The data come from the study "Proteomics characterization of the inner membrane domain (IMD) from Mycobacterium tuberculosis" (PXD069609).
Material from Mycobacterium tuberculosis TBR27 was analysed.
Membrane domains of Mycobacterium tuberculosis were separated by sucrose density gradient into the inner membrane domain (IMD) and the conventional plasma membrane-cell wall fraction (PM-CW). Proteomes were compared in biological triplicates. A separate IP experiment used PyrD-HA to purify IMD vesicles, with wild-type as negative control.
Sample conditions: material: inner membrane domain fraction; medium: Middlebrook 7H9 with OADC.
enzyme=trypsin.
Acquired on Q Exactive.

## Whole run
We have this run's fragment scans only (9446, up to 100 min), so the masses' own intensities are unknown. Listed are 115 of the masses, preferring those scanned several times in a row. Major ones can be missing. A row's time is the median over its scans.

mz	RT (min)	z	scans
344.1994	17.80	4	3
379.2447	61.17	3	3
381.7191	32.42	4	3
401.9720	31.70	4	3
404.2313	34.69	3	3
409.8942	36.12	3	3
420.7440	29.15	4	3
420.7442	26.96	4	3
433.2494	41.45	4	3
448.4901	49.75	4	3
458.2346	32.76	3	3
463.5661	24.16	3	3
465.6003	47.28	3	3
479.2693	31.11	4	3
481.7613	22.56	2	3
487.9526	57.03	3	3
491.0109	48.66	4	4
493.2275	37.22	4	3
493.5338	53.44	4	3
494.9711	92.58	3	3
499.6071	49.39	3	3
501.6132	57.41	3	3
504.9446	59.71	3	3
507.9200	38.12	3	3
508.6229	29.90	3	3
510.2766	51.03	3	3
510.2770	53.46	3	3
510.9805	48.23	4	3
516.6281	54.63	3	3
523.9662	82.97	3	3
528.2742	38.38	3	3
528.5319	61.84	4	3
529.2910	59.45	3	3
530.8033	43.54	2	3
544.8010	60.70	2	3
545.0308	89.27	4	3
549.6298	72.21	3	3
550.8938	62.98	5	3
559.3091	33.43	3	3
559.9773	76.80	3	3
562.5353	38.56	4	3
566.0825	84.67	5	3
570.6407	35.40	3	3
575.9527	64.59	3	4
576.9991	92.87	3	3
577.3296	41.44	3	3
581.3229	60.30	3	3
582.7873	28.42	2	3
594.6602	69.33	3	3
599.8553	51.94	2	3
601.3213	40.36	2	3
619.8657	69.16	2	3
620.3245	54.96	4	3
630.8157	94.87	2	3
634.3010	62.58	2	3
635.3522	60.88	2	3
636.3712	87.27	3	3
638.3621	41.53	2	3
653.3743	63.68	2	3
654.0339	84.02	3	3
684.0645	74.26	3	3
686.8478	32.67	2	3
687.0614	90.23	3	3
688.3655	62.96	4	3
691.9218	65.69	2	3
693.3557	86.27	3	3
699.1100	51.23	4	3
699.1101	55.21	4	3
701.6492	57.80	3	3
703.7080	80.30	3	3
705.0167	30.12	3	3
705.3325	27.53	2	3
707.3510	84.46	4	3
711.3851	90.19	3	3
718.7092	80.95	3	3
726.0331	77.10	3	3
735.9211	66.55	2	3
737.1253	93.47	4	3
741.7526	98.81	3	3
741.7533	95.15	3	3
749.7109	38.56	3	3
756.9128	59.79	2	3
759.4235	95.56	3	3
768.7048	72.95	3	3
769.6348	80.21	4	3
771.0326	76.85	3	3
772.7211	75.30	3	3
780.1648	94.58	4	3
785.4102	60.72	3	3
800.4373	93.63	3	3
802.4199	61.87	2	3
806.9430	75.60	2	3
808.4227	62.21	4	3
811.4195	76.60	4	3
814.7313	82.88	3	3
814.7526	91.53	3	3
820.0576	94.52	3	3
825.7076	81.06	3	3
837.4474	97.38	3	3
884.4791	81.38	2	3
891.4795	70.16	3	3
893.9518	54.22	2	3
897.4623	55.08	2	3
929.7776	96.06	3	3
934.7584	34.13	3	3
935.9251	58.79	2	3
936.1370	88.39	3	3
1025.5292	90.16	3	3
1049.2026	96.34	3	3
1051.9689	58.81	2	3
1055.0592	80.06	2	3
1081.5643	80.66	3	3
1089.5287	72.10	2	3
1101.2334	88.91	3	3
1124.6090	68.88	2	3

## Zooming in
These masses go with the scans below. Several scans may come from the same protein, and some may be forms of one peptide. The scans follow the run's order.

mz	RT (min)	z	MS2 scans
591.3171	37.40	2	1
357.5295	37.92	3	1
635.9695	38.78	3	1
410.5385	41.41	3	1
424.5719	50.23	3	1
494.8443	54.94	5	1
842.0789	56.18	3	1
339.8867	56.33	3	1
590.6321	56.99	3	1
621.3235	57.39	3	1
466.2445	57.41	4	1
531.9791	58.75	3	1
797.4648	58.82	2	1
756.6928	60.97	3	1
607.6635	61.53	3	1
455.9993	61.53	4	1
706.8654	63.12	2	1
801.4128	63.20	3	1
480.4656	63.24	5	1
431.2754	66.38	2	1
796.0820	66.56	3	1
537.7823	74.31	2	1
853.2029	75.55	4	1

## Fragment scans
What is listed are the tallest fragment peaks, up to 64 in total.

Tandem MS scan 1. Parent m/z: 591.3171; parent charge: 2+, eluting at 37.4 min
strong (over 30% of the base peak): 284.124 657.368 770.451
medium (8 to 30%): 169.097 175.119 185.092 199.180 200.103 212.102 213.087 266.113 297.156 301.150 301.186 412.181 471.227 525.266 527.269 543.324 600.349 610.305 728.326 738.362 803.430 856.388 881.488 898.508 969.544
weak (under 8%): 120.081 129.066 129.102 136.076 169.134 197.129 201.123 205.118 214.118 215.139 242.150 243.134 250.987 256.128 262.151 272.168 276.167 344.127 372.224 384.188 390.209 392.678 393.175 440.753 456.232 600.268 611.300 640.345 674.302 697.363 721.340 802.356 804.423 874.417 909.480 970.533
Rank 1: DPAQLGGPGLTR
Conf.: 99%
Assigned peaks:
m/z 657.368: y7
m/z 770.451: y8
m/z 284.124: b3
m/z 213.087: b2
m/z 898.508: y9
m/z 412.181: b4
m/z 185.092: a2
m/z 175.119: y1
m/z 543.324: y5
m/z 600.349: y6
m/z 969.544: y10
m/z 266.113: b3-H2O
m/z 881.488: y9-NH3
m/z 297.156: int PAQ
m/z 525.266: b5
m/z 212.102: int GGP
m/z 169.097: int PA
m/z 200.103: int AQ
m/z 970.533: y10 isotope
m/z 372.224: y3-NH3
m/z 256.128: a3
m/z 440.753: y9-H2O++
m/z 242.150: int QL
m/z 276.167: y2
m/z 197.129: int LT-H2O
m/z 215.139: int LT
m/z 384.188: a4
m/z 640.345: y7-NH3

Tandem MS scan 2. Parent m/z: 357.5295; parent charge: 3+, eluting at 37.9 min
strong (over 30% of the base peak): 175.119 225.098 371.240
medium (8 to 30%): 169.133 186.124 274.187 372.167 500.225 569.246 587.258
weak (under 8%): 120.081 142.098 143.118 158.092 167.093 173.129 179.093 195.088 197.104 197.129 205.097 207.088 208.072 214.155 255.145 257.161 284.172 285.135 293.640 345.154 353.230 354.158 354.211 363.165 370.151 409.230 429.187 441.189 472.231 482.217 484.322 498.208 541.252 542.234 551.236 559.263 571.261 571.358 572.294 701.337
Rank 1: SHFGASLPVR
Conf.: 99%
Assigned peaks:
m/z 371.240: y3
m/z 225.098: b2
m/z 175.119: y1
m/z 186.124: y3++
m/z 274.187: y2
m/z 569.246: b6-H2O
m/z 372.167: b3
m/z 587.258: b6
m/z 169.133: int PV-CO
m/z 500.225: b5
m/z 354.211: y3-NH3
m/z 429.187: b4
m/z 197.129: int PV
m/z 353.230: y3-H2O
m/z 257.161: y2-NH3
m/z 158.092: y1-NH3
m/z 559.263: a6
m/z 354.158: b3-H2O
m/z 484.322: y4
m/z 285.135: int HF
m/z 197.104: a2
m/z 472.231: a5
m/z 120.081: imm(F)
m/z 363.165: int FGAS
m/z 207.088: b2-H2O
m/z 482.217: b5-H2O
m/z 571.358: y5
m/z 205.097: int FG

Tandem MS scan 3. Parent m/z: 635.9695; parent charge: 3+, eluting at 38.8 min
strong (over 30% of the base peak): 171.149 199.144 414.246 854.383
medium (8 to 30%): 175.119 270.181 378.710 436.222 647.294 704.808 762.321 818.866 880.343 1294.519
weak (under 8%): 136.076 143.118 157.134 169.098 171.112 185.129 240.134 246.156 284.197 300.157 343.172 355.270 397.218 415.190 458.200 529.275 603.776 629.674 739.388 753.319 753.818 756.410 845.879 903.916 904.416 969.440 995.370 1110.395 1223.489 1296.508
Rank 1: VVALDDSGYDDARDPAAR
Conf.: 99%
Assigned peaks:
m/z 414.246: y4
m/z 171.149: a2
m/z 854.383: y16++
m/z 199.144: b2
m/z 762.321: y14++
m/z 647.294: y12++
m/z 270.181: b3
m/z 378.710: y7++
m/z 704.808: y13++
m/z 175.119: y1
m/z 436.222: y8++
m/z 818.866: y15++
m/z 157.134: int AL-CO
m/z 343.172: int DAR
m/z 603.776: y11++
m/z 397.218: y4-NH3
m/z 904.416: y17++ isotope
m/z 185.129: int AL
m/z 136.076: imm(Y)
m/z 458.200: int DDAR
m/z 903.916: y17++
m/z 756.410: y7
m/z 300.157: int ALD
m/z 969.440: y9-NH3
m/z 143.118: int VA-CO
m/z 246.156: y2
m/z 753.818: y14-H2O++ isotope
m/z 529.275: y5
m/z 171.112: int VA
m/z 753.319: y14-H2O++
m/z 284.197: int VAL
m/z 169.098: int PA
m/z 240.134: int PAA

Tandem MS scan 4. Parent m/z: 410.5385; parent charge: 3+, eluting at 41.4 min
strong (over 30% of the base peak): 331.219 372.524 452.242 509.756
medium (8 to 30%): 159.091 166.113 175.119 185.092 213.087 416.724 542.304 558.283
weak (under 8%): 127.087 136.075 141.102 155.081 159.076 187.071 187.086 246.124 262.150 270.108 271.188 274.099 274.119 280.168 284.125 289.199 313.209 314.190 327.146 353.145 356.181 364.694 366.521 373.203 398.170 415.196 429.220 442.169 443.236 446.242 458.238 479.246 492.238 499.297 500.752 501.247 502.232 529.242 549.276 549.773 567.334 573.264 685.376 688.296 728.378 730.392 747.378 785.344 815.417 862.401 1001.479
Rank 1: GGPDASWLDRR
Conf.: 99%
Assigned peaks:
m/z 509.756: y8++
m/z 452.242: y7++
m/z 372.524: y9+++
m/z 331.219: y2
m/z 166.113: y2++
m/z 175.119: y1
m/z 213.087: int PD
m/z 558.283: y9++
m/z 159.091: imm(W)
m/z 416.724: y6++
m/z 542.304: y4-NH3
m/z 185.092: int PD-CO
m/z 313.209: y2-H2O
m/z 501.247: y8-NH3++
m/z 429.220: y3-NH3
m/z 314.190: y2-NH3
m/z 443.236: y7-H2O++
m/z 127.087: int GP-CO
m/z 500.752: y8-H2O++
m/z 815.417: y6-NH3
m/z 159.076: int AS
m/z 728.378: y5-NH3
m/z 246.124: int SW-CO
m/z 415.196: int WLD
m/z 187.071: int DA
m/z 274.119: int SW
m/z 284.125: int PDA
m/z 155.081: int GP
m/z 502.232: int SWLD
m/z 549.773: y9-NH3++
m/z 270.108: int GPD
m/z 364.694: y5-NH3++
m/z 274.099: int DAS
m/z 446.242: y3
m/z 280.168: y4++
m/z 398.170: b5
m/z 458.238: int ASWL
m/z 549.276: y9-H2O++
m/z 1001.479: y8-NH3

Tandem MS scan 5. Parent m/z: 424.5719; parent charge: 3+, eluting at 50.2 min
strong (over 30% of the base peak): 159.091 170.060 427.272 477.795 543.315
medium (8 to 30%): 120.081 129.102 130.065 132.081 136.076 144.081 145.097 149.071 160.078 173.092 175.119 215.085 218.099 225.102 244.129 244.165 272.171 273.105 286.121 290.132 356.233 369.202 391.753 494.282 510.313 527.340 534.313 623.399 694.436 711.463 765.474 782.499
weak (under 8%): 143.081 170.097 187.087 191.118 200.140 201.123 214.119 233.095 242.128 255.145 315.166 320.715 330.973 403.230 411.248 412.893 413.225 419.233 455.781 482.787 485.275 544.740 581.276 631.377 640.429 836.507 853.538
Rank 1: WMTAAALVRPR
Conf.: 99%
Assigned peaks:
m/z 477.795: y9++
m/z 543.315: y10++
m/z 159.091: imm(W)
m/z 427.272: y8++
m/z 391.753: y7++
m/z 175.119: y1
m/z 272.171: y2
m/z 510.313: y4-NH3
m/z 765.474: y7-NH3
m/z 173.092: int TA
m/z 694.436: y6-NH3
m/z 145.097: int TA-CO
m/z 244.129: int TAA
m/z 290.132: a2
m/z 623.399: y5-NH3
m/z 711.463: y6
m/z 782.499: y7
m/z 527.340: y4
m/z 534.313: y10-H2O++
m/z 215.085: int MT-H2O
m/z 356.233: y6++
m/z 640.429: y5
m/z 411.248: y3-NH3
m/z 853.538: y8
m/z 315.166: int TAAA
m/z 233.095: int MT
m/z 836.507: y8-NH3
m/z 143.081: int AA
m/z 214.119: int AAA
m/z 255.145: y2-NH3
m/z 320.715: y5++

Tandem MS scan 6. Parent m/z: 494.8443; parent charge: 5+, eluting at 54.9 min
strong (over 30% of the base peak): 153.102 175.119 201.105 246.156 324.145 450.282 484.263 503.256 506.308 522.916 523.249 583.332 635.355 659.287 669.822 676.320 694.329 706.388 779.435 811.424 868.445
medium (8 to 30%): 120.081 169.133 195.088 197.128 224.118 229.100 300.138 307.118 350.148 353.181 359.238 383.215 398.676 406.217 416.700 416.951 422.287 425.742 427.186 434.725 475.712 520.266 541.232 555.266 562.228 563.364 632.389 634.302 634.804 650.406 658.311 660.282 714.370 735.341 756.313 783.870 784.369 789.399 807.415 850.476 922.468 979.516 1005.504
Rank 1: WHPVSSLPPMAFDHGPMVTHAR
Conf.: 99%
Assigned peaks:
m/z 324.145: b2
m/z 868.445: y8
m/z 484.263: y4
m/z 669.822: y12++
m/z 811.424: y7
m/z 676.320: b6-H2O
m/z 523.249: y14+++ isotope
m/z 201.105: int PM-CO
m/z 659.287: int PPMAFD
m/z 583.332: y5
m/z 246.156: y2
m/z 175.119: y1
m/z 694.329: b6
m/z 522.916: y14+++
m/z 503.256: y9++
m/z 555.266: y15+++
m/z 735.341: y13++
m/z 784.369: y14++ isotope
m/z 229.100: int PM
m/z 383.215: y3
m/z 783.870: y14++
m/z 120.081: imm(F)
m/z 434.725: y8++
m/z 714.370: y6
m/z 406.217: y7++
m/z 807.415: b7
m/z 789.399: b7-H2O
m/z 300.138: int PMA
m/z 660.282: int PPMAFD isotope
m/z 169.133: int PV-CO
m/z 634.804: y11++ isotope
m/z 350.148: int MAF
m/z 634.302: y11++
m/z 1005.504: y9
m/z 197.128: int PV
m/z 562.228: int PMAFD
m/z 195.088: int HG
m/z 520.266: b4

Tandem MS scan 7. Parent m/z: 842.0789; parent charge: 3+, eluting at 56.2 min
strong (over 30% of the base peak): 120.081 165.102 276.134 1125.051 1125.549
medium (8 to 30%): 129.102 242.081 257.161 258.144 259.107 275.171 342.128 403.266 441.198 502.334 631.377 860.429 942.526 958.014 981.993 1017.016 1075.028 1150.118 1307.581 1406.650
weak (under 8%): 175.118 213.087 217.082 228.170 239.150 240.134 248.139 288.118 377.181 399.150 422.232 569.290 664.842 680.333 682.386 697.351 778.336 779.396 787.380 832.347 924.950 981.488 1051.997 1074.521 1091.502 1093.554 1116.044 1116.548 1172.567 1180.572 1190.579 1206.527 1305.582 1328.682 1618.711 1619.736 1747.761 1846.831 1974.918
Rank 1: FQTDALEYLDRDDVPDEVKQK
Conf.: 99%
Assigned peaks:
m/z 120.081: imm(F)
m/z 1125.549: y19++ isotope
m/z 276.134: b2
m/z 1125.051: y19++
m/z 259.107: b2-NH3
m/z 129.102: y1-H2O
m/z 258.144: y2-NH3
m/z 1075.028: y18++ isotope
m/z 342.128: int PDE
m/z 403.266: y3
m/z 275.171: y2
m/z 860.429: y14++
m/z 257.161: y2-H2O
m/z 631.377: y5
m/z 981.993: y16++ isotope
m/z 942.526: y8
m/z 441.198: int VPDE
m/z 502.334: y4
m/z 1017.016: y17++
m/z 288.118: int TDA
m/z 924.950: y15++
m/z 422.232: y7++
m/z 213.087: int PD
m/z 1074.521: y18++
m/z 981.488: y16++
m/z 1116.548: y19-H2O++ isotope
m/z 377.181: b3
m/z 569.290: int PDEVK
m/z 1172.567: y10
m/z 1116.044: y19-H2O++
m/z 217.082: int TD
m/z 664.842: y11++
m/z 697.351: int PDEVKQ
m/z 248.139: a2
m/z 1328.682: y11
m/z 228.170: int VK

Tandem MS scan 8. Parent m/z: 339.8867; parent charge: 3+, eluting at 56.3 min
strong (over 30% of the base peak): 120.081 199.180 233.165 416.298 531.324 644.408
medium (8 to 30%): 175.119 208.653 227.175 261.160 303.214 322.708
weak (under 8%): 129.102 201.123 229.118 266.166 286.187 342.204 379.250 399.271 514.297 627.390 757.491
Rank 1: FLIIDLKR
Conf.: 99%
Assigned peaks:
m/z 120.081: imm(F)
m/z 531.324: y4
m/z 644.408: y5
m/z 199.180: int LI-CO
m/z 233.165: a2
m/z 416.298: y3
m/z 175.119: y1
m/z 303.214: y2
m/z 208.653: y3++
m/z 227.175: int LI
m/z 322.708: y5++
m/z 261.160: b2
m/z 379.250: y6++
m/z 342.204: int IID
m/z 514.297: y4-NH3
m/z 757.491: y6
m/z 286.187: y2-NH3
m/z 399.271: y3-NH3
m/z 229.118: int ID
m/z 266.166: y4++
m/z 201.123: int ID-CO

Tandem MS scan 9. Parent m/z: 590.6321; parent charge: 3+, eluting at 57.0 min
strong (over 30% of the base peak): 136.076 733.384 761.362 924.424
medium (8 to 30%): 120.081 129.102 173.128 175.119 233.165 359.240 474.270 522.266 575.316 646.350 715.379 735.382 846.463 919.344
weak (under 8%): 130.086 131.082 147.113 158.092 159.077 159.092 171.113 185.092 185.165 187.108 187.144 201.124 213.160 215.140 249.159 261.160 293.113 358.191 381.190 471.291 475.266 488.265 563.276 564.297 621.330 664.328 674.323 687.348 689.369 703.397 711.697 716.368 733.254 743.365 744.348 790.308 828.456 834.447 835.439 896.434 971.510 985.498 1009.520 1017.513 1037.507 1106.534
Rank 1: RMSLTGDYLSATDALR
Conf.: 99%
Assigned peaks:
m/z 761.362: b7
m/z 733.384: y7
m/z 136.076: imm(Y)
m/z 924.424: b8
m/z 575.316: y5
m/z 175.119: y1
m/z 359.240: y3
m/z 173.128: int SL-CO
m/z 715.379: y7-H2O
m/z 474.270: y4
m/z 846.463: y8
m/z 201.124: int SL
m/z 381.190: b7++
m/z 1037.507: b9
m/z 828.456: y8-H2O
m/z 896.434: a8
m/z 488.265: b4
m/z 1009.520: y9
m/z 131.082: int TG-CO
m/z 158.092: y1-NH3
m/z 1106.534: b10-H2O
m/z 475.266: y4 isotope
m/z 159.077: int TG
m/z 358.191: y7-H2O++
m/z 187.144: int LT-CO
m/z 215.140: int LT

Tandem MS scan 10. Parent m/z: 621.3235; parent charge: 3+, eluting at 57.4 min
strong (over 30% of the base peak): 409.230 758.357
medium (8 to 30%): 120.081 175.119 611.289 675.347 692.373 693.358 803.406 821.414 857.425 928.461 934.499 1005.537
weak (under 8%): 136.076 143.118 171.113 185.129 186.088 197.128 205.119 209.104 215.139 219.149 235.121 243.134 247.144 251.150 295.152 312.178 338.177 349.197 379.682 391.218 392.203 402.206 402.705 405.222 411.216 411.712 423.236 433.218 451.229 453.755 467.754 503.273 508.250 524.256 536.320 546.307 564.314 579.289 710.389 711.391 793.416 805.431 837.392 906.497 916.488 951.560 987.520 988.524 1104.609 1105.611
Rank 1: ELAHLEQLAVFSDPHR
Conf.: 99%
Assigned peaks:
m/z 409.230: y3
m/z 758.357: y6
m/z 821.414: b7
m/z 611.289: y5
m/z 120.081: imm(F)
m/z 857.425: y7
m/z 175.119: y1
m/z 1005.537: b9
m/z 934.499: b8
m/z 803.406: b7-H2O
m/z 693.358: b6
m/z 675.347: b6-H2O
m/z 928.461: y8
m/z 564.314: b5
m/z 451.229: b4
m/z 524.256: y4
m/z 467.754: b8++
m/z 219.149: int VF-CO
m/z 379.682: y6++
m/z 433.218: b4-H2O
m/z 392.203: y3-NH3
m/z 235.121: int PH
m/z 916.488: b8-H2O
m/z 215.139: a2
m/z 205.119: y3++
m/z 988.524: b9-H2O isotope
m/z 987.520: b9-H2O
m/z 411.216: b7++
m/z 546.307: b5-H2O
m/z 143.118: int AV-CO
m/z 312.178: y2
m/z 536.320: a5
m/z 1105.611: b10 isotope
m/z 423.236: a4
m/z 1104.609: b10
m/z 391.218: y3-H2O
m/z 402.705: b7-H2O++ isotope
m/z 508.250: int HLEQ
m/z 402.206: b7-H2O++
m/z 503.273: b9++
m/z 411.712: b7++ isotope
m/z 247.144: int VF
m/z 906.497: a8
m/z 171.113: int AV
m/z 251.150: int HL
m/z 185.129: int LA
m/z 243.134: b2
m/z 295.152: y2-NH3
m/z 793.416: a7
m/z 209.104: int AH
m/z 338.177: b6-H2O++

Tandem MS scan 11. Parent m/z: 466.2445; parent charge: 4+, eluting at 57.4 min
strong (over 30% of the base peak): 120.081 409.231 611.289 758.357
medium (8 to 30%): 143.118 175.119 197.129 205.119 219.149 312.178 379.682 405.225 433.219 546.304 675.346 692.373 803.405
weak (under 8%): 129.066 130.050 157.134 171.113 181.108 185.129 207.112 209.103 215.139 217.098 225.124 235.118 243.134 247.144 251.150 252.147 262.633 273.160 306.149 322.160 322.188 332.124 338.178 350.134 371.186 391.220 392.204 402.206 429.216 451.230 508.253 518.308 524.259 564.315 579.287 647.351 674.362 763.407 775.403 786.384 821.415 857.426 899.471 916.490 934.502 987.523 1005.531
The same neutral mass as scan 10, in a different charge state and at about the same time. Recurring here: that scan's y2, y3, y3++, y4, y5, y6, y6++ and y7.
Rank 1: ELAHLEQLAVFSDPHR
Conf.: 99%
Assigned peaks:
m/z 409.231: y3
m/z 120.081: imm(F)
m/z 611.289: y5
m/z 758.357: y6
m/z 675.346: b6-H2O
m/z 803.405: b7-H2O
m/z 433.219: b4-H2O
m/z 205.119: y3++
m/z 143.118: int AV-CO
m/z 175.119: y1
m/z 219.149: int VF-CO
m/z 546.304: b5-H2O
m/z 379.682: y6++
m/z 312.178: y2
m/z 524.259: y4
m/z 171.113: int AV
m/z 821.415: b7
m/z 916.490: b8-H2O
m/z 215.139: a2
m/z 185.129: int LA
m/z 332.124: int FSD-H2O
m/z 235.118: int PH
m/z 247.144: int VF
m/z 451.230: b4
m/z 392.204: y3-NH3
m/z 251.150: int HL
m/z 157.134: int LA-CO
m/z 209.103: int AH
m/z 857.426: y7
m/z 564.315: b5
m/z 350.134: int FSD
m/z 1005.531: b9
m/z 306.149: y5++
m/z 322.188: int LAH
m/z 508.253: int HLEQ
m/z 225.124: b2-H2O
m/z 391.220: y3-H2O
m/z 934.502: b8
m/z 987.523: b9-H2O
m/z 338.178: b6-H2O++
m/z 243.134: b2
m/z 429.216: y7++
m/z 262.633: y4++
m/z 181.108: int AH-CO
m/z 402.206: b7-H2O++

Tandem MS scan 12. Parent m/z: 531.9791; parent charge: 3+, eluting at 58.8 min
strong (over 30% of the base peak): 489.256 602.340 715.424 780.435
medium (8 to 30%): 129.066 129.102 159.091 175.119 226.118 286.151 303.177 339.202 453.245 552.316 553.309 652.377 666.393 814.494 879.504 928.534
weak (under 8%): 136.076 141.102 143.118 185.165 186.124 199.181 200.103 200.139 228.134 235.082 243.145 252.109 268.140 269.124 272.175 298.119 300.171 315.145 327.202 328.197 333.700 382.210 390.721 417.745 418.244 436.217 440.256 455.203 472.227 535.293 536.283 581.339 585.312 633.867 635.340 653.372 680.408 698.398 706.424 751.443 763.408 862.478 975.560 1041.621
Rank 1: GAAKPQLNVLLWQR
Conf.: 99%
Assigned peaks:
m/z 602.340: y4
m/z 489.256: y3
m/z 715.424: y5
m/z 780.435: b8
m/z 553.309: b6
m/z 175.119: y1
m/z 666.393: b7
m/z 226.118: int PQ
m/z 814.494: y6
m/z 879.504: b9
m/z 303.177: y2
m/z 453.245: int PQLN
m/z 129.066: b2
m/z 339.202: int PQL
m/z 286.151: y2-NH3
m/z 159.091: imm(W)
m/z 928.534: y7
m/z 552.316: int PQLNV
m/z 390.721: b8++
m/z 200.139: int AK
m/z 472.227: y3-NH3
m/z 763.408: b8-NH3
m/z 440.256: b9++
m/z 585.312: y4-NH3
m/z 862.478: b9-NH3
m/z 315.145: int WQ
m/z 633.867: y10++
m/z 228.134: int LN
m/z 300.171: int LW
m/z 200.103: b3
m/z 1041.621: y8
m/z 698.398: y5-NH3
m/z 328.197: b4
m/z 536.283: b6-NH3
m/z 975.560: b10-NH3
m/z 333.700: b7++
m/z 535.293: b6-H2O
m/z 272.175: int LW-CO
m/z 382.210: b8-NH3++
m/z 327.202: int LNV

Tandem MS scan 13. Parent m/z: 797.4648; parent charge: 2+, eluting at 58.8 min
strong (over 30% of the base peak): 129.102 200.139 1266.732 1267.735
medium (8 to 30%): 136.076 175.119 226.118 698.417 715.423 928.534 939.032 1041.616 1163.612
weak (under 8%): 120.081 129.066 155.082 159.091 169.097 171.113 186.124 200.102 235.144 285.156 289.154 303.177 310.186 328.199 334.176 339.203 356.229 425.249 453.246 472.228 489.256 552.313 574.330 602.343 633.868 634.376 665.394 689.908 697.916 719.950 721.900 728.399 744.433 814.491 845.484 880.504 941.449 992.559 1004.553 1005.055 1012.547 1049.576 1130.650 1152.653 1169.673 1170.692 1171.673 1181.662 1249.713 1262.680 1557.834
The same neutral mass as scan 12, in a different charge state and at about the same time. The peaks in common include scan 12's y2, y3, y4, y5, y6, y7, y8 and y10++.
Rank 1: GAAKPQLNVLLWQR
Conf.: 99%
Assigned peaks:
m/z 1267.735: y10 isotope
m/z 1266.732: y10
m/z 928.534: y7
m/z 1041.616: y8
m/z 698.417: y11++ isotope
m/z 175.119: y1
m/z 715.423: y5
m/z 489.256: y3
m/z 697.916: y11++
m/z 602.343: y4
m/z 310.186: b4-H2O
m/z 634.376: y10++ isotope
m/z 339.203: int PQL
m/z 1249.713: y10-NH3
m/z 633.868: y10++
m/z 1170.692: y9 isotope
m/z 129.066: b2
m/z 814.491: y6
m/z 1169.673: y9
m/z 303.177: y2
m/z 552.313: int PQLNV
m/z 425.249: b5
m/z 200.102: b3
m/z 453.246: int PQLN
m/z 328.199: b4
m/z 159.091: imm(W)
m/z 665.394: int PQLNVL
m/z 472.228: y3-NH3
m/z 1152.653: y9-NH3

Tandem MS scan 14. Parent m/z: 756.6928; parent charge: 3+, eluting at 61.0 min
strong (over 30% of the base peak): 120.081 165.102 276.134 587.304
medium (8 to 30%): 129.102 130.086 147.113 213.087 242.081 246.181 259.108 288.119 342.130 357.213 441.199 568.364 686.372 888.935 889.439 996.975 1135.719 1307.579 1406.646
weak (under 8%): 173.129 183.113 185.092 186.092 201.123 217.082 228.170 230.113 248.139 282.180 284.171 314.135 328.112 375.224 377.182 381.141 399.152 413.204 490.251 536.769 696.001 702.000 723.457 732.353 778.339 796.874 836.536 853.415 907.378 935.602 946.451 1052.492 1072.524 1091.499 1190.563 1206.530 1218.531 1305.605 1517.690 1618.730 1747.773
Against scan 7, this peptide measures about 256.16 Da lighter. Recurring here: that scan's b2 and b3. Moved by the same mass: that scan's y3 to 147.113 (y1 here), y4 to 246.181 (y2 here), y5 to 375.224 (y3 here), y8 to 686.372 (y6 here), y11 to 1072.524 (y9 here).
Rank 1: FQTDALEYLDRDDVPDEVK
Conf.: 99%
Assigned peaks:
m/z 120.081: imm(F)
m/z 276.134: b2
m/z 587.304: y5
m/z 996.975: y17++
m/z 259.108: b2-NH3
m/z 342.130: int PDE
m/z 246.181: y2
m/z 147.113: y1
m/z 213.087: int PD
m/z 686.372: y6
m/z 130.086: y1-NH3
m/z 889.439: y15++ isotope
m/z 129.102: y1-H2O
m/z 357.213: y3-H2O
m/z 441.199: int VPDE
m/z 288.119: int TDA
m/z 888.935: y15++
m/z 946.451: y16++
m/z 796.874: y13++
m/z 375.224: y3
m/z 853.415: y14++
m/z 732.353: y12++
m/z 217.082: int TD
m/z 230.113: int QT
m/z 377.182: b3
m/z 1072.524: y9
m/z 185.092: int PD-CO
m/z 248.139: a2
m/z 490.251: y4
m/z 536.769: y9++
m/z 228.170: y2-H2O

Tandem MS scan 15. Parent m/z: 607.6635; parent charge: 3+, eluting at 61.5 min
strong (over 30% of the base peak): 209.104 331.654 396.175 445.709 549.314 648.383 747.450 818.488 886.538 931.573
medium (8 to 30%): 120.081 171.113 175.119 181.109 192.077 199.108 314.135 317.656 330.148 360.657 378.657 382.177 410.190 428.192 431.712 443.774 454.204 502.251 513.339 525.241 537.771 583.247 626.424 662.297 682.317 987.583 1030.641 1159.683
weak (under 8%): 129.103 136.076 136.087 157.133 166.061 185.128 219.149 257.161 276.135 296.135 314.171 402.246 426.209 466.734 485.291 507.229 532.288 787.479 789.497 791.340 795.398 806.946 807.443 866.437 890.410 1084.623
Rank 1: AHGSTAHEVLAVVFQVR
Conf.: 99%
Assigned peaks:
m/z 396.175: b8++
m/z 818.488: y7
m/z 931.573: y8
m/z 209.104: b2
m/z 331.654: b7++
m/z 445.709: b9++
m/z 648.383: y5
m/z 747.450: y6
m/z 549.314: y4
m/z 525.241: b6
m/z 1030.641: y9
m/z 502.251: b10++
m/z 175.119: y1
m/z 537.771: b11++
m/z 1159.683: y10
m/z 120.081: imm(F)
m/z 181.109: a2
m/z 454.204: b5
m/z 662.297: b7
m/z 171.113: int AV
m/z 807.443: y15++ isotope
m/z 185.128: int LA
m/z 157.133: int LA-CO
m/z 806.946: y15++
m/z 402.246: y3
m/z 507.229: b6-H2O
m/z 791.340: b8
m/z 426.209: a5
m/z 276.135: int FQ
m/z 890.410: b9
m/z 532.288: y4-NH3
m/z 257.161: y2-NH3
Apparently also in the isolation window: MPTPYLPVGLK (2+, m/z 608.34): b3 330.148, y5 513.339, y6 626.424, y7 789.497, y8 886.538, y9 987.583

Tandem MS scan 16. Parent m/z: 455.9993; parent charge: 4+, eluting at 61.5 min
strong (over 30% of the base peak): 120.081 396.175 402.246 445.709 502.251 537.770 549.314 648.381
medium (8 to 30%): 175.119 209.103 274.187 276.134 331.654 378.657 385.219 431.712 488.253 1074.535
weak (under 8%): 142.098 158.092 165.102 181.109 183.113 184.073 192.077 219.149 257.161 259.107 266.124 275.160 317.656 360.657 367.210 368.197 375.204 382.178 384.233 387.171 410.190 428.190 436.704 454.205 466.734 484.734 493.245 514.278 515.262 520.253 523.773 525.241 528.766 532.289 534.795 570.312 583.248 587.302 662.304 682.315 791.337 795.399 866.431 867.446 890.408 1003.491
The same neutral mass as scan 15, in a different charge state and at about the same time. Shared peaks include scan 15's b9, b9++, b10++, b11++, y1, y3, y4 and y5.
Rank 1: AHGSTAHEVLAVVFQVR
Conf.: 99%
Assigned peaks:
m/z 549.314: y4
m/z 445.709: b9++
m/z 396.175: b8++
m/z 502.251: b10++
m/z 537.770: b11++
m/z 402.246: y3
m/z 120.081: imm(F)
m/z 648.381: y5
m/z 209.103: b2
m/z 175.119: y1
m/z 331.654: b7++
m/z 274.187: y2
m/z 276.134: int FQ
m/z 385.219: y3-NH3
m/z 1074.535: b11
m/z 257.161: y2-NH3
m/z 890.408: b9
m/z 158.092: y1-NH3
m/z 525.241: b6
m/z 791.337: b8
m/z 275.160: y4++
m/z 532.289: y4-NH3
m/z 181.109: a2
m/z 384.233: y3-H2O
m/z 1003.491: b10
m/z 436.704: b9-H2O++
m/z 587.302: b12++
m/z 375.204: int VFQ
m/z 528.766: b11-H2O++
m/z 662.304: b7
m/z 493.245: b10-H2O++
m/z 387.171: b8-H2O++
m/z 266.124: b3
m/z 454.205: b5

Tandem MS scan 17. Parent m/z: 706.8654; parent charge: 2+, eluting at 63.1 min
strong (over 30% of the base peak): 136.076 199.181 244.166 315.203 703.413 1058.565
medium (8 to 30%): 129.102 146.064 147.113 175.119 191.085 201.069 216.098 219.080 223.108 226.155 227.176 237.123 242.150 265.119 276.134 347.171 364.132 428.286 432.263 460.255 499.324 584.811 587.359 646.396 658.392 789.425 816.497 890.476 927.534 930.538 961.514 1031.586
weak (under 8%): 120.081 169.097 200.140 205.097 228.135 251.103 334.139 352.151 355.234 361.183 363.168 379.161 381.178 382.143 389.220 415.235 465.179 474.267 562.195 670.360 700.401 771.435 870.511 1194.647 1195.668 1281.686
Rank 1: MSYTNIGFALAPK
Conf.: 99%
Assigned peaks:
m/z 244.166: y2
m/z 136.076: imm(Y)
m/z 703.413: y7
m/z 315.203: y3
m/z 364.132: b3-H2O
m/z 930.538: y9
m/z 191.085: a2
m/z 816.497: y8
m/z 1031.586: y10
m/z 219.080: b2
m/z 201.069: b2-H2O
m/z 226.155: y2-H2O
m/z 276.134: int GFA
m/z 499.324: y5
m/z 223.108: int SY-CO
m/z 147.113: y1
m/z 129.102: y1-H2O
m/z 265.119: int YT
m/z 237.123: int YT-CO
m/z 216.098: int TN
m/z 428.286: y4
m/z 646.396: y6
m/z 389.220: int IGFA
m/z 251.103: int SY
m/z 169.097: int AP
m/z 379.161: int YTN
m/z 1281.686: y12
m/z 352.151: int SYT
m/z 382.143: b3
m/z 334.139: int SYT-H2O
m/z 228.135: int NI
m/z 465.179: b4-H2O
m/z 1194.647: y11
m/z 120.081: imm(F)
m/z 200.140: int NI-CO
m/z 1195.668: y11 isotope
m/z 205.097: int GF

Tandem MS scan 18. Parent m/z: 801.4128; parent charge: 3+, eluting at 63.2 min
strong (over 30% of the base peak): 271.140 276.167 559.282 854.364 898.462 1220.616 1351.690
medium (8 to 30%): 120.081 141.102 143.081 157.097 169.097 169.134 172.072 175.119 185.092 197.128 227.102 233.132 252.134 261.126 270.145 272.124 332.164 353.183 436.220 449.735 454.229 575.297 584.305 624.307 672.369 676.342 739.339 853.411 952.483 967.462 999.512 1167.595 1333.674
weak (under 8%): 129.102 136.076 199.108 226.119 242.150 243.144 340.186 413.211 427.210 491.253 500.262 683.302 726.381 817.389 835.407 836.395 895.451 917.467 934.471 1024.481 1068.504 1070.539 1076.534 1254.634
Rank 1: M[Oxidation]IASTYLGVVPSPATPELPADTR
Conf.: 99%
Assigned peaks:
m/z 898.462: y8
m/z 276.167: y2
m/z 1351.690: y13
m/z 559.282: y5
m/z 271.140: y5-H2O++
m/z 270.145: int PAT
m/z 169.097: int PA
m/z 449.735: y8++
m/z 1167.595: y11
m/z 672.369: y6
m/z 999.512: y9
m/z 332.164: b3
m/z 853.411: b8
m/z 185.092: int PS
m/z 584.305: y11++
m/z 233.132: a2
m/z 575.297: y11-H2O++
m/z 252.134: int PAT-H2O
m/z 353.183: int PSPA
m/z 261.126: b2
m/z 227.102: int PE
m/z 676.342: y13++
m/z 175.119: y1
m/z 197.128: b2-CH4SO
m/z 454.229: int PSPAT
m/z 157.097: int GV
m/z 952.483: b9
m/z 1333.674: y13-H2O
m/z 141.102: int PA-CO
m/z 500.262: y9++
m/z 835.407: b8-H2O
m/z 683.302: b6
m/z 340.186: int PEL
m/z 934.471: b9-H2O
m/z 491.253: y9-H2O++
m/z 1070.539: y10
m/z 199.108: int TP
m/z 129.102: int GV-CO
m/z 1254.634: y12
m/z 136.076: imm(Y)

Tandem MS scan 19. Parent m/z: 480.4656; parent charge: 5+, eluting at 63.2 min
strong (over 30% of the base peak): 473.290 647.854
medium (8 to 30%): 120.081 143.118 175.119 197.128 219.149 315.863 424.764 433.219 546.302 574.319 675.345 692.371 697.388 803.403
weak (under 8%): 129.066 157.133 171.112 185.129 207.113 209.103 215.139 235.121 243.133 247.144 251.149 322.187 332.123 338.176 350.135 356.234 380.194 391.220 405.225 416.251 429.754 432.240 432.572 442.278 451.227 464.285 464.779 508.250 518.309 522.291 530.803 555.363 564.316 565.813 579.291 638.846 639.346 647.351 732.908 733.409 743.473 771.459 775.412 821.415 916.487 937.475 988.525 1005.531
Relative to scan 11, the neutral mass is about 536.34 Da heavier. The peaks in common include that scan's b2, b4, b5, b7, b9 and y1. Shifted by that mass, divided by the ion's charge: that scan's y3++ to 473.290 (y8++ here), y4++ to 530.803 (y9++ here), y5++ to 574.319 (y10++ here), y6++ to 647.854 (y11++ here), y7++ to 697.388 (y12++ here).
Rank 1: ELAHLEQLAVFSDPHRLPGIR
Conf.: 99%
Assigned peaks:
m/z 473.290: y8++
m/z 647.854: y11++
m/z 120.081: imm(F)
m/z 574.319: y10++
m/z 675.345: b6-H2O
m/z 143.118: int AV-CO
m/z 803.403: b7-H2O
m/z 315.863: y8+++
m/z 433.219: b4-H2O
m/z 424.764: y7++
m/z 546.302: b5-H2O
m/z 697.388: y12++
m/z 219.149: int VF-CO
m/z 175.119: y1
m/z 442.278: y4
m/z 464.779: y8-NH3++
m/z 821.415: b7
m/z 171.112: int AV
m/z 733.409: y13++ isotope
m/z 215.139: a2
m/z 530.803: y9++
m/z 432.572: y11+++ isotope
m/z 732.908: y13++
m/z 555.363: y5
m/z 332.123: int FSD-H2O
m/z 416.251: y7-NH3++
m/z 916.487: b8-H2O
m/z 639.346: y11-NH3++
m/z 356.234: y6++
m/z 432.240: y11+++
m/z 185.129: int LA
m/z 157.133: int LA-CO
m/z 451.227: b4
m/z 322.187: int LAH
m/z 247.144: int VF
m/z 235.121: int PH
m/z 638.846: y11-H2O++
m/z 209.103: int AH
m/z 350.135: int FSD
m/z 251.149: int HL
m/z 1005.531: b9
m/z 508.250: int HLEQ
m/z 338.176: b6-H2O++
m/z 380.194: int HLE
m/z 564.316: b5
m/z 391.220: int PHR
m/z 522.291: y9-NH3++
m/z 243.133: b2

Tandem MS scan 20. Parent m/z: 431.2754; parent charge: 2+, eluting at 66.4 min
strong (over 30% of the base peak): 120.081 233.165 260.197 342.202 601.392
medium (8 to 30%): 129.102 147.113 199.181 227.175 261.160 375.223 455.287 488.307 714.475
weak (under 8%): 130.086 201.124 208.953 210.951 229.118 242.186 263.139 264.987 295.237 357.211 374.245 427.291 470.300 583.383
Compared with scan 8, the neutral mass is about 156.10 Da lighter. Recurring here: scan 8's b2. Moved by the same mass: that scan's y2 to 147.113 (y1 here), y3 to 260.197 (y2 here), y4 to 375.223 (y3 here), y5 to 488.307 (y4 here), y6 to 601.392 (y5 here).
Rank 1: FLIIDLK
Conf.: 99%
Assigned peaks:
m/z 120.081: imm(F)
m/z 233.165: a2
m/z 260.197: y2
m/z 601.392: y5
m/z 342.202: int IID
m/z 375.223: y3
m/z 261.160: b2
m/z 147.113: y1
m/z 488.307: y4
m/z 199.181: int LI-CO
m/z 129.102: y1-H2O
m/z 227.175: int LI
m/z 714.475: y6
m/z 455.287: int LIID
m/z 130.086: y1-NH3
m/z 242.186: y2-H2O
m/z 229.118: int ID
m/z 201.124: int ID-CO
m/z 357.211: y3-H2O
m/z 470.300: y4-H2O
m/z 374.245: b3
m/z 583.383: y5-H2O

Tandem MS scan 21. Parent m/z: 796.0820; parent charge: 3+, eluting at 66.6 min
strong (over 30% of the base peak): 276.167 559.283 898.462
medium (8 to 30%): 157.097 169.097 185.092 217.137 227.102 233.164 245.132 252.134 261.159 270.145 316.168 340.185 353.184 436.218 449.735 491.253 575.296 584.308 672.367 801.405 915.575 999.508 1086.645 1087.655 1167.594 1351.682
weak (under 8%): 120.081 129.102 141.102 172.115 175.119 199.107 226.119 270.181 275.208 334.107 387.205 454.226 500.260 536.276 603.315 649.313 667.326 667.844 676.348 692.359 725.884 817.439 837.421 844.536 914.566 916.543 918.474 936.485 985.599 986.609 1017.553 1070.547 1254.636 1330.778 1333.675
Compared with scan 18, the neutral mass is about 15.99 Da lighter. Recurring here: scan 18's y9, y9++, y10, y11, y11++, y12, y13 and y13++. Shifted by that mass: scan 18's b2 to 245.132, b3 to 316.168, b8 to 837.421, b9 to 936.485.
Rank 1: MIASTYLGVVPSPATPELPADTR
Conf.: 99%
Assigned peaks:
m/z 898.462: y8
m/z 276.167: y2
m/z 559.283: y5
m/z 217.137: a2
m/z 270.145: int PAT
m/z 672.367: y6
m/z 169.097: int PA
m/z 1351.682: y13
m/z 227.102: int PE
m/z 999.508: y9
m/z 575.296: y11-H2O++
m/z 449.735: y8++
m/z 1167.594: y11
m/z 185.092: int PS
m/z 584.308: y11++
m/z 801.405: y7
m/z 491.253: y9-H2O++
m/z 245.132: b2
m/z 353.184: int PSPA
m/z 252.134: int PAT-H2O
m/z 340.185: int PEL
m/z 316.168: b3
m/z 157.097: int GV
m/z 454.226: int PSPAT
m/z 1333.675: y13-H2O
m/z 936.485: b9
m/z 199.107: int TP
m/z 676.348: y13++
m/z 1070.547: y10
m/z 141.102: int PA-CO
m/z 500.260: y9++
m/z 918.474: b9-H2O
m/z 270.181: int LGV
m/z 175.119: y1
m/z 1017.553: b10-H2O
m/z 725.884: y14++
m/z 129.102: int GV-CO
m/z 837.421: b8
m/z 1254.636: y12

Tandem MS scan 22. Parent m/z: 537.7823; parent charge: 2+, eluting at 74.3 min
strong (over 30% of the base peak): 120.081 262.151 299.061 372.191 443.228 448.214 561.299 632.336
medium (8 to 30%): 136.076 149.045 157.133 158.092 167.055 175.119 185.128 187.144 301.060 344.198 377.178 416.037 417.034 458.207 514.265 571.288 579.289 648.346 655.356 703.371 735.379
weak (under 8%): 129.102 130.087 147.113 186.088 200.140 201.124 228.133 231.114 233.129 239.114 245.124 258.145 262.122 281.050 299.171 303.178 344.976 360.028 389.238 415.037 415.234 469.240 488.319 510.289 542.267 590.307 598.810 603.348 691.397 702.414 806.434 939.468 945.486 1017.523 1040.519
Rank 1: [Gln->pyro-Glu]-QFLAALADSR
Conf.: 99%
Assigned peaks:
m/z 262.151: y2
m/z 372.191: b3
m/z 632.336: y6
m/z 561.299: y5
m/z 443.228: b4
m/z 448.214: y4
m/z 120.081: imm(F)
m/z 703.371: y7
m/z 175.119: y1
m/z 157.133: int LA-CO
m/z 185.128: int LA
m/z 344.198: a3
m/z 158.092: y1-NH3
m/z 514.265: b5
m/z 377.178: y3
m/z 231.114: a2
m/z 245.124: y2-NH3
m/z 415.234: a4

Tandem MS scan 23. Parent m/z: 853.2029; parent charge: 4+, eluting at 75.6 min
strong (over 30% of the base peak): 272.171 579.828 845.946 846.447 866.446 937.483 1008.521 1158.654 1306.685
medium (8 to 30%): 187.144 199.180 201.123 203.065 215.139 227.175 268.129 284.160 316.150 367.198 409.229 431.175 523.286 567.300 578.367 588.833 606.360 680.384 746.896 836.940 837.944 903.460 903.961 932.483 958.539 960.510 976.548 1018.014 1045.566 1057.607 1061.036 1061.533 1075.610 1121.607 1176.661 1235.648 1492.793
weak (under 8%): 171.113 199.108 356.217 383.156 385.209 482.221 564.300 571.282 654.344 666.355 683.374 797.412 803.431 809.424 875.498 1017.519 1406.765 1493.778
Rank 1: ILELHPTATVTISDLDPTSVANIAAGELGTHPR
Conf.: 99%
Assigned peaks:
m/z 846.447: y17++ isotope
m/z 1008.521: y10
m/z 845.946: y17++
m/z 579.828: b11-H2O++
m/z 1158.654: b11-H2O
m/z 866.446: y8
m/z 937.483: y9
m/z 272.171: y2
m/z 1306.685: y13
m/z 903.961: y18++ isotope
m/z 606.360: b5
m/z 1075.610: b10
m/z 187.144: int TI-CO
m/z 903.460: y18++
m/z 567.300: y5
m/z 1176.661: b11
m/z 1061.533: y21++ isotope
m/z 1235.648: y12
m/z 680.384: y6
m/z 227.175: b2
m/z 976.548: b9
m/z 199.180: a2
m/z 431.175: int SDLD
m/z 1121.607: y11
m/z 1057.607: b10-H2O
m/z 958.539: b9-H2O
m/z 215.139: int TI
m/z 588.833: b11++
m/z 316.150: int ISD
m/z 1061.036: y21++
m/z 409.229: y3
m/z 1018.014: y20++ isotope
m/z 201.123: int TV
m/z 1492.793: y15
m/z 746.896: y15++
m/z 203.065: int SD
m/z 578.367: a5
m/z 836.940: y17-H2O++
m/z 797.412: y16++
m/z 356.217: b3
m/z 875.498: b8
m/z 1017.519: y20++
m/z 1493.778: y15 isotope
m/z 385.209: int PTSV
m/z 809.424: y7
m/z 199.108: int PT
m/z 564.300: y17+++
m/z 171.113: int VA

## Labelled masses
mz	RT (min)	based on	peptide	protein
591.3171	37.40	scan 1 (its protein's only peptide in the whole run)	DPAQLGGPGLTR	cobD (rests on one peptide)
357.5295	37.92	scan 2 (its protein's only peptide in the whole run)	SHFGASLPVR	Rv2230c (rests on one peptide)
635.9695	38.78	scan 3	VVALDDSGYDDARDPAAR	priA
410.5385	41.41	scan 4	GGPDASWLDRR	Class I SAM-dependent methyltransferase (A0A0E8NSJ5)
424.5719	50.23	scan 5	WMTAAALVRPR	priA
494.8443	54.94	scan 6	WHPVSSLPPMAFDHGPMVTHAR	Hydrolase, NUDIX family protein (A0A655A200)
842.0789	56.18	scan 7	FQTDALEYLDRDDVPDEVKQK	Class I SAM-dependent methyltransferase (A0A0E8NSJ5)
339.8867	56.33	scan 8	FLIIDLKR	Class I SAM-dependent methyltransferase (A0A0E8NSJ5)
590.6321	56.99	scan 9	RMSLTGDYLSATDALR	echA16
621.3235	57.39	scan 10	ELAHLEQLAVFSDPHR	Hydrolase, NUDIX family protein (A0A655A200)
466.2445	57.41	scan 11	ELAHLEQLAVFSDPHR	Hydrolase, NUDIX family protein (A0A655A200)
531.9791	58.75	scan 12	GAAKPQLNVLLWQR	Hydrolase, NUDIX family protein (A0A655A200)
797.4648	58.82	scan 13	GAAKPQLNVLLWQR	Hydrolase, NUDIX family protein (A0A655A200)
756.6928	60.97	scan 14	FQTDALEYLDRDDVPDEVK	Class I SAM-dependent methyltransferase (A0A0E8NSJ5)
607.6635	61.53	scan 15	AHGSTAHEVLAVVFQVR	Hydrolase, NUDIX family protein (A0A655A200)
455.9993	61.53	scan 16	AHGSTAHEVLAVVFQVR	Hydrolase, NUDIX family protein (A0A655A200)
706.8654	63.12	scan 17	MSYTNIGFALAPK	Hydrolase, NUDIX family protein (A0A655A200)
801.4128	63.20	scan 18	M[Oxidation]IASTYLGVVPSPATPELPADTR	Hydrolase, NUDIX family protein (A0A655A200)
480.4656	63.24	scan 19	ELAHLEQLAVFSDPHRLPGIR	Hydrolase, NUDIX family protein (A0A655A200)
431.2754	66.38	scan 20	FLIIDLK	Class I SAM-dependent methyltransferase (A0A0E8NSJ5)
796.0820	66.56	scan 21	MIASTYLGVVPSPATPELPADTR	Hydrolase, NUDIX family protein (A0A655A200)
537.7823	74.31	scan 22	[Gln->pyro-Glu]-QFLAALADSR	priA
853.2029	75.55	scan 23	ILELHPTATVTISDLDPTSVANIAAGELGTHPR	Class I SAM-dependent methyltransferase (A0A0E8NSJ5)

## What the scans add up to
- Scans 3, 5 and 22: 3 peptides of Probable replication restart protein PriA (priA, P9WMQ9). These scans cover residues 131-140, 314-331 and 499-509 of its 655 residues.
- Scans 4, 7, 8, 14, 20 and 23: 6 peptides of Class I SAM-dependent methyltransferase (A4S10_02081, A0A0E8NSJ5). These scans cover residues 17-48, 96-128 and 177-184 of its 282 residues.
- Scans 6, 10, 11, 12, 13, 15, 16, 17, 18, 19 and 21: 7 peptides of Hydrolase, NUDIX family protein (ERS027661_01961, A0A655A200). These scans cover residues 83-99, 106-119, 157-222 and 229-241 of its 317 residues.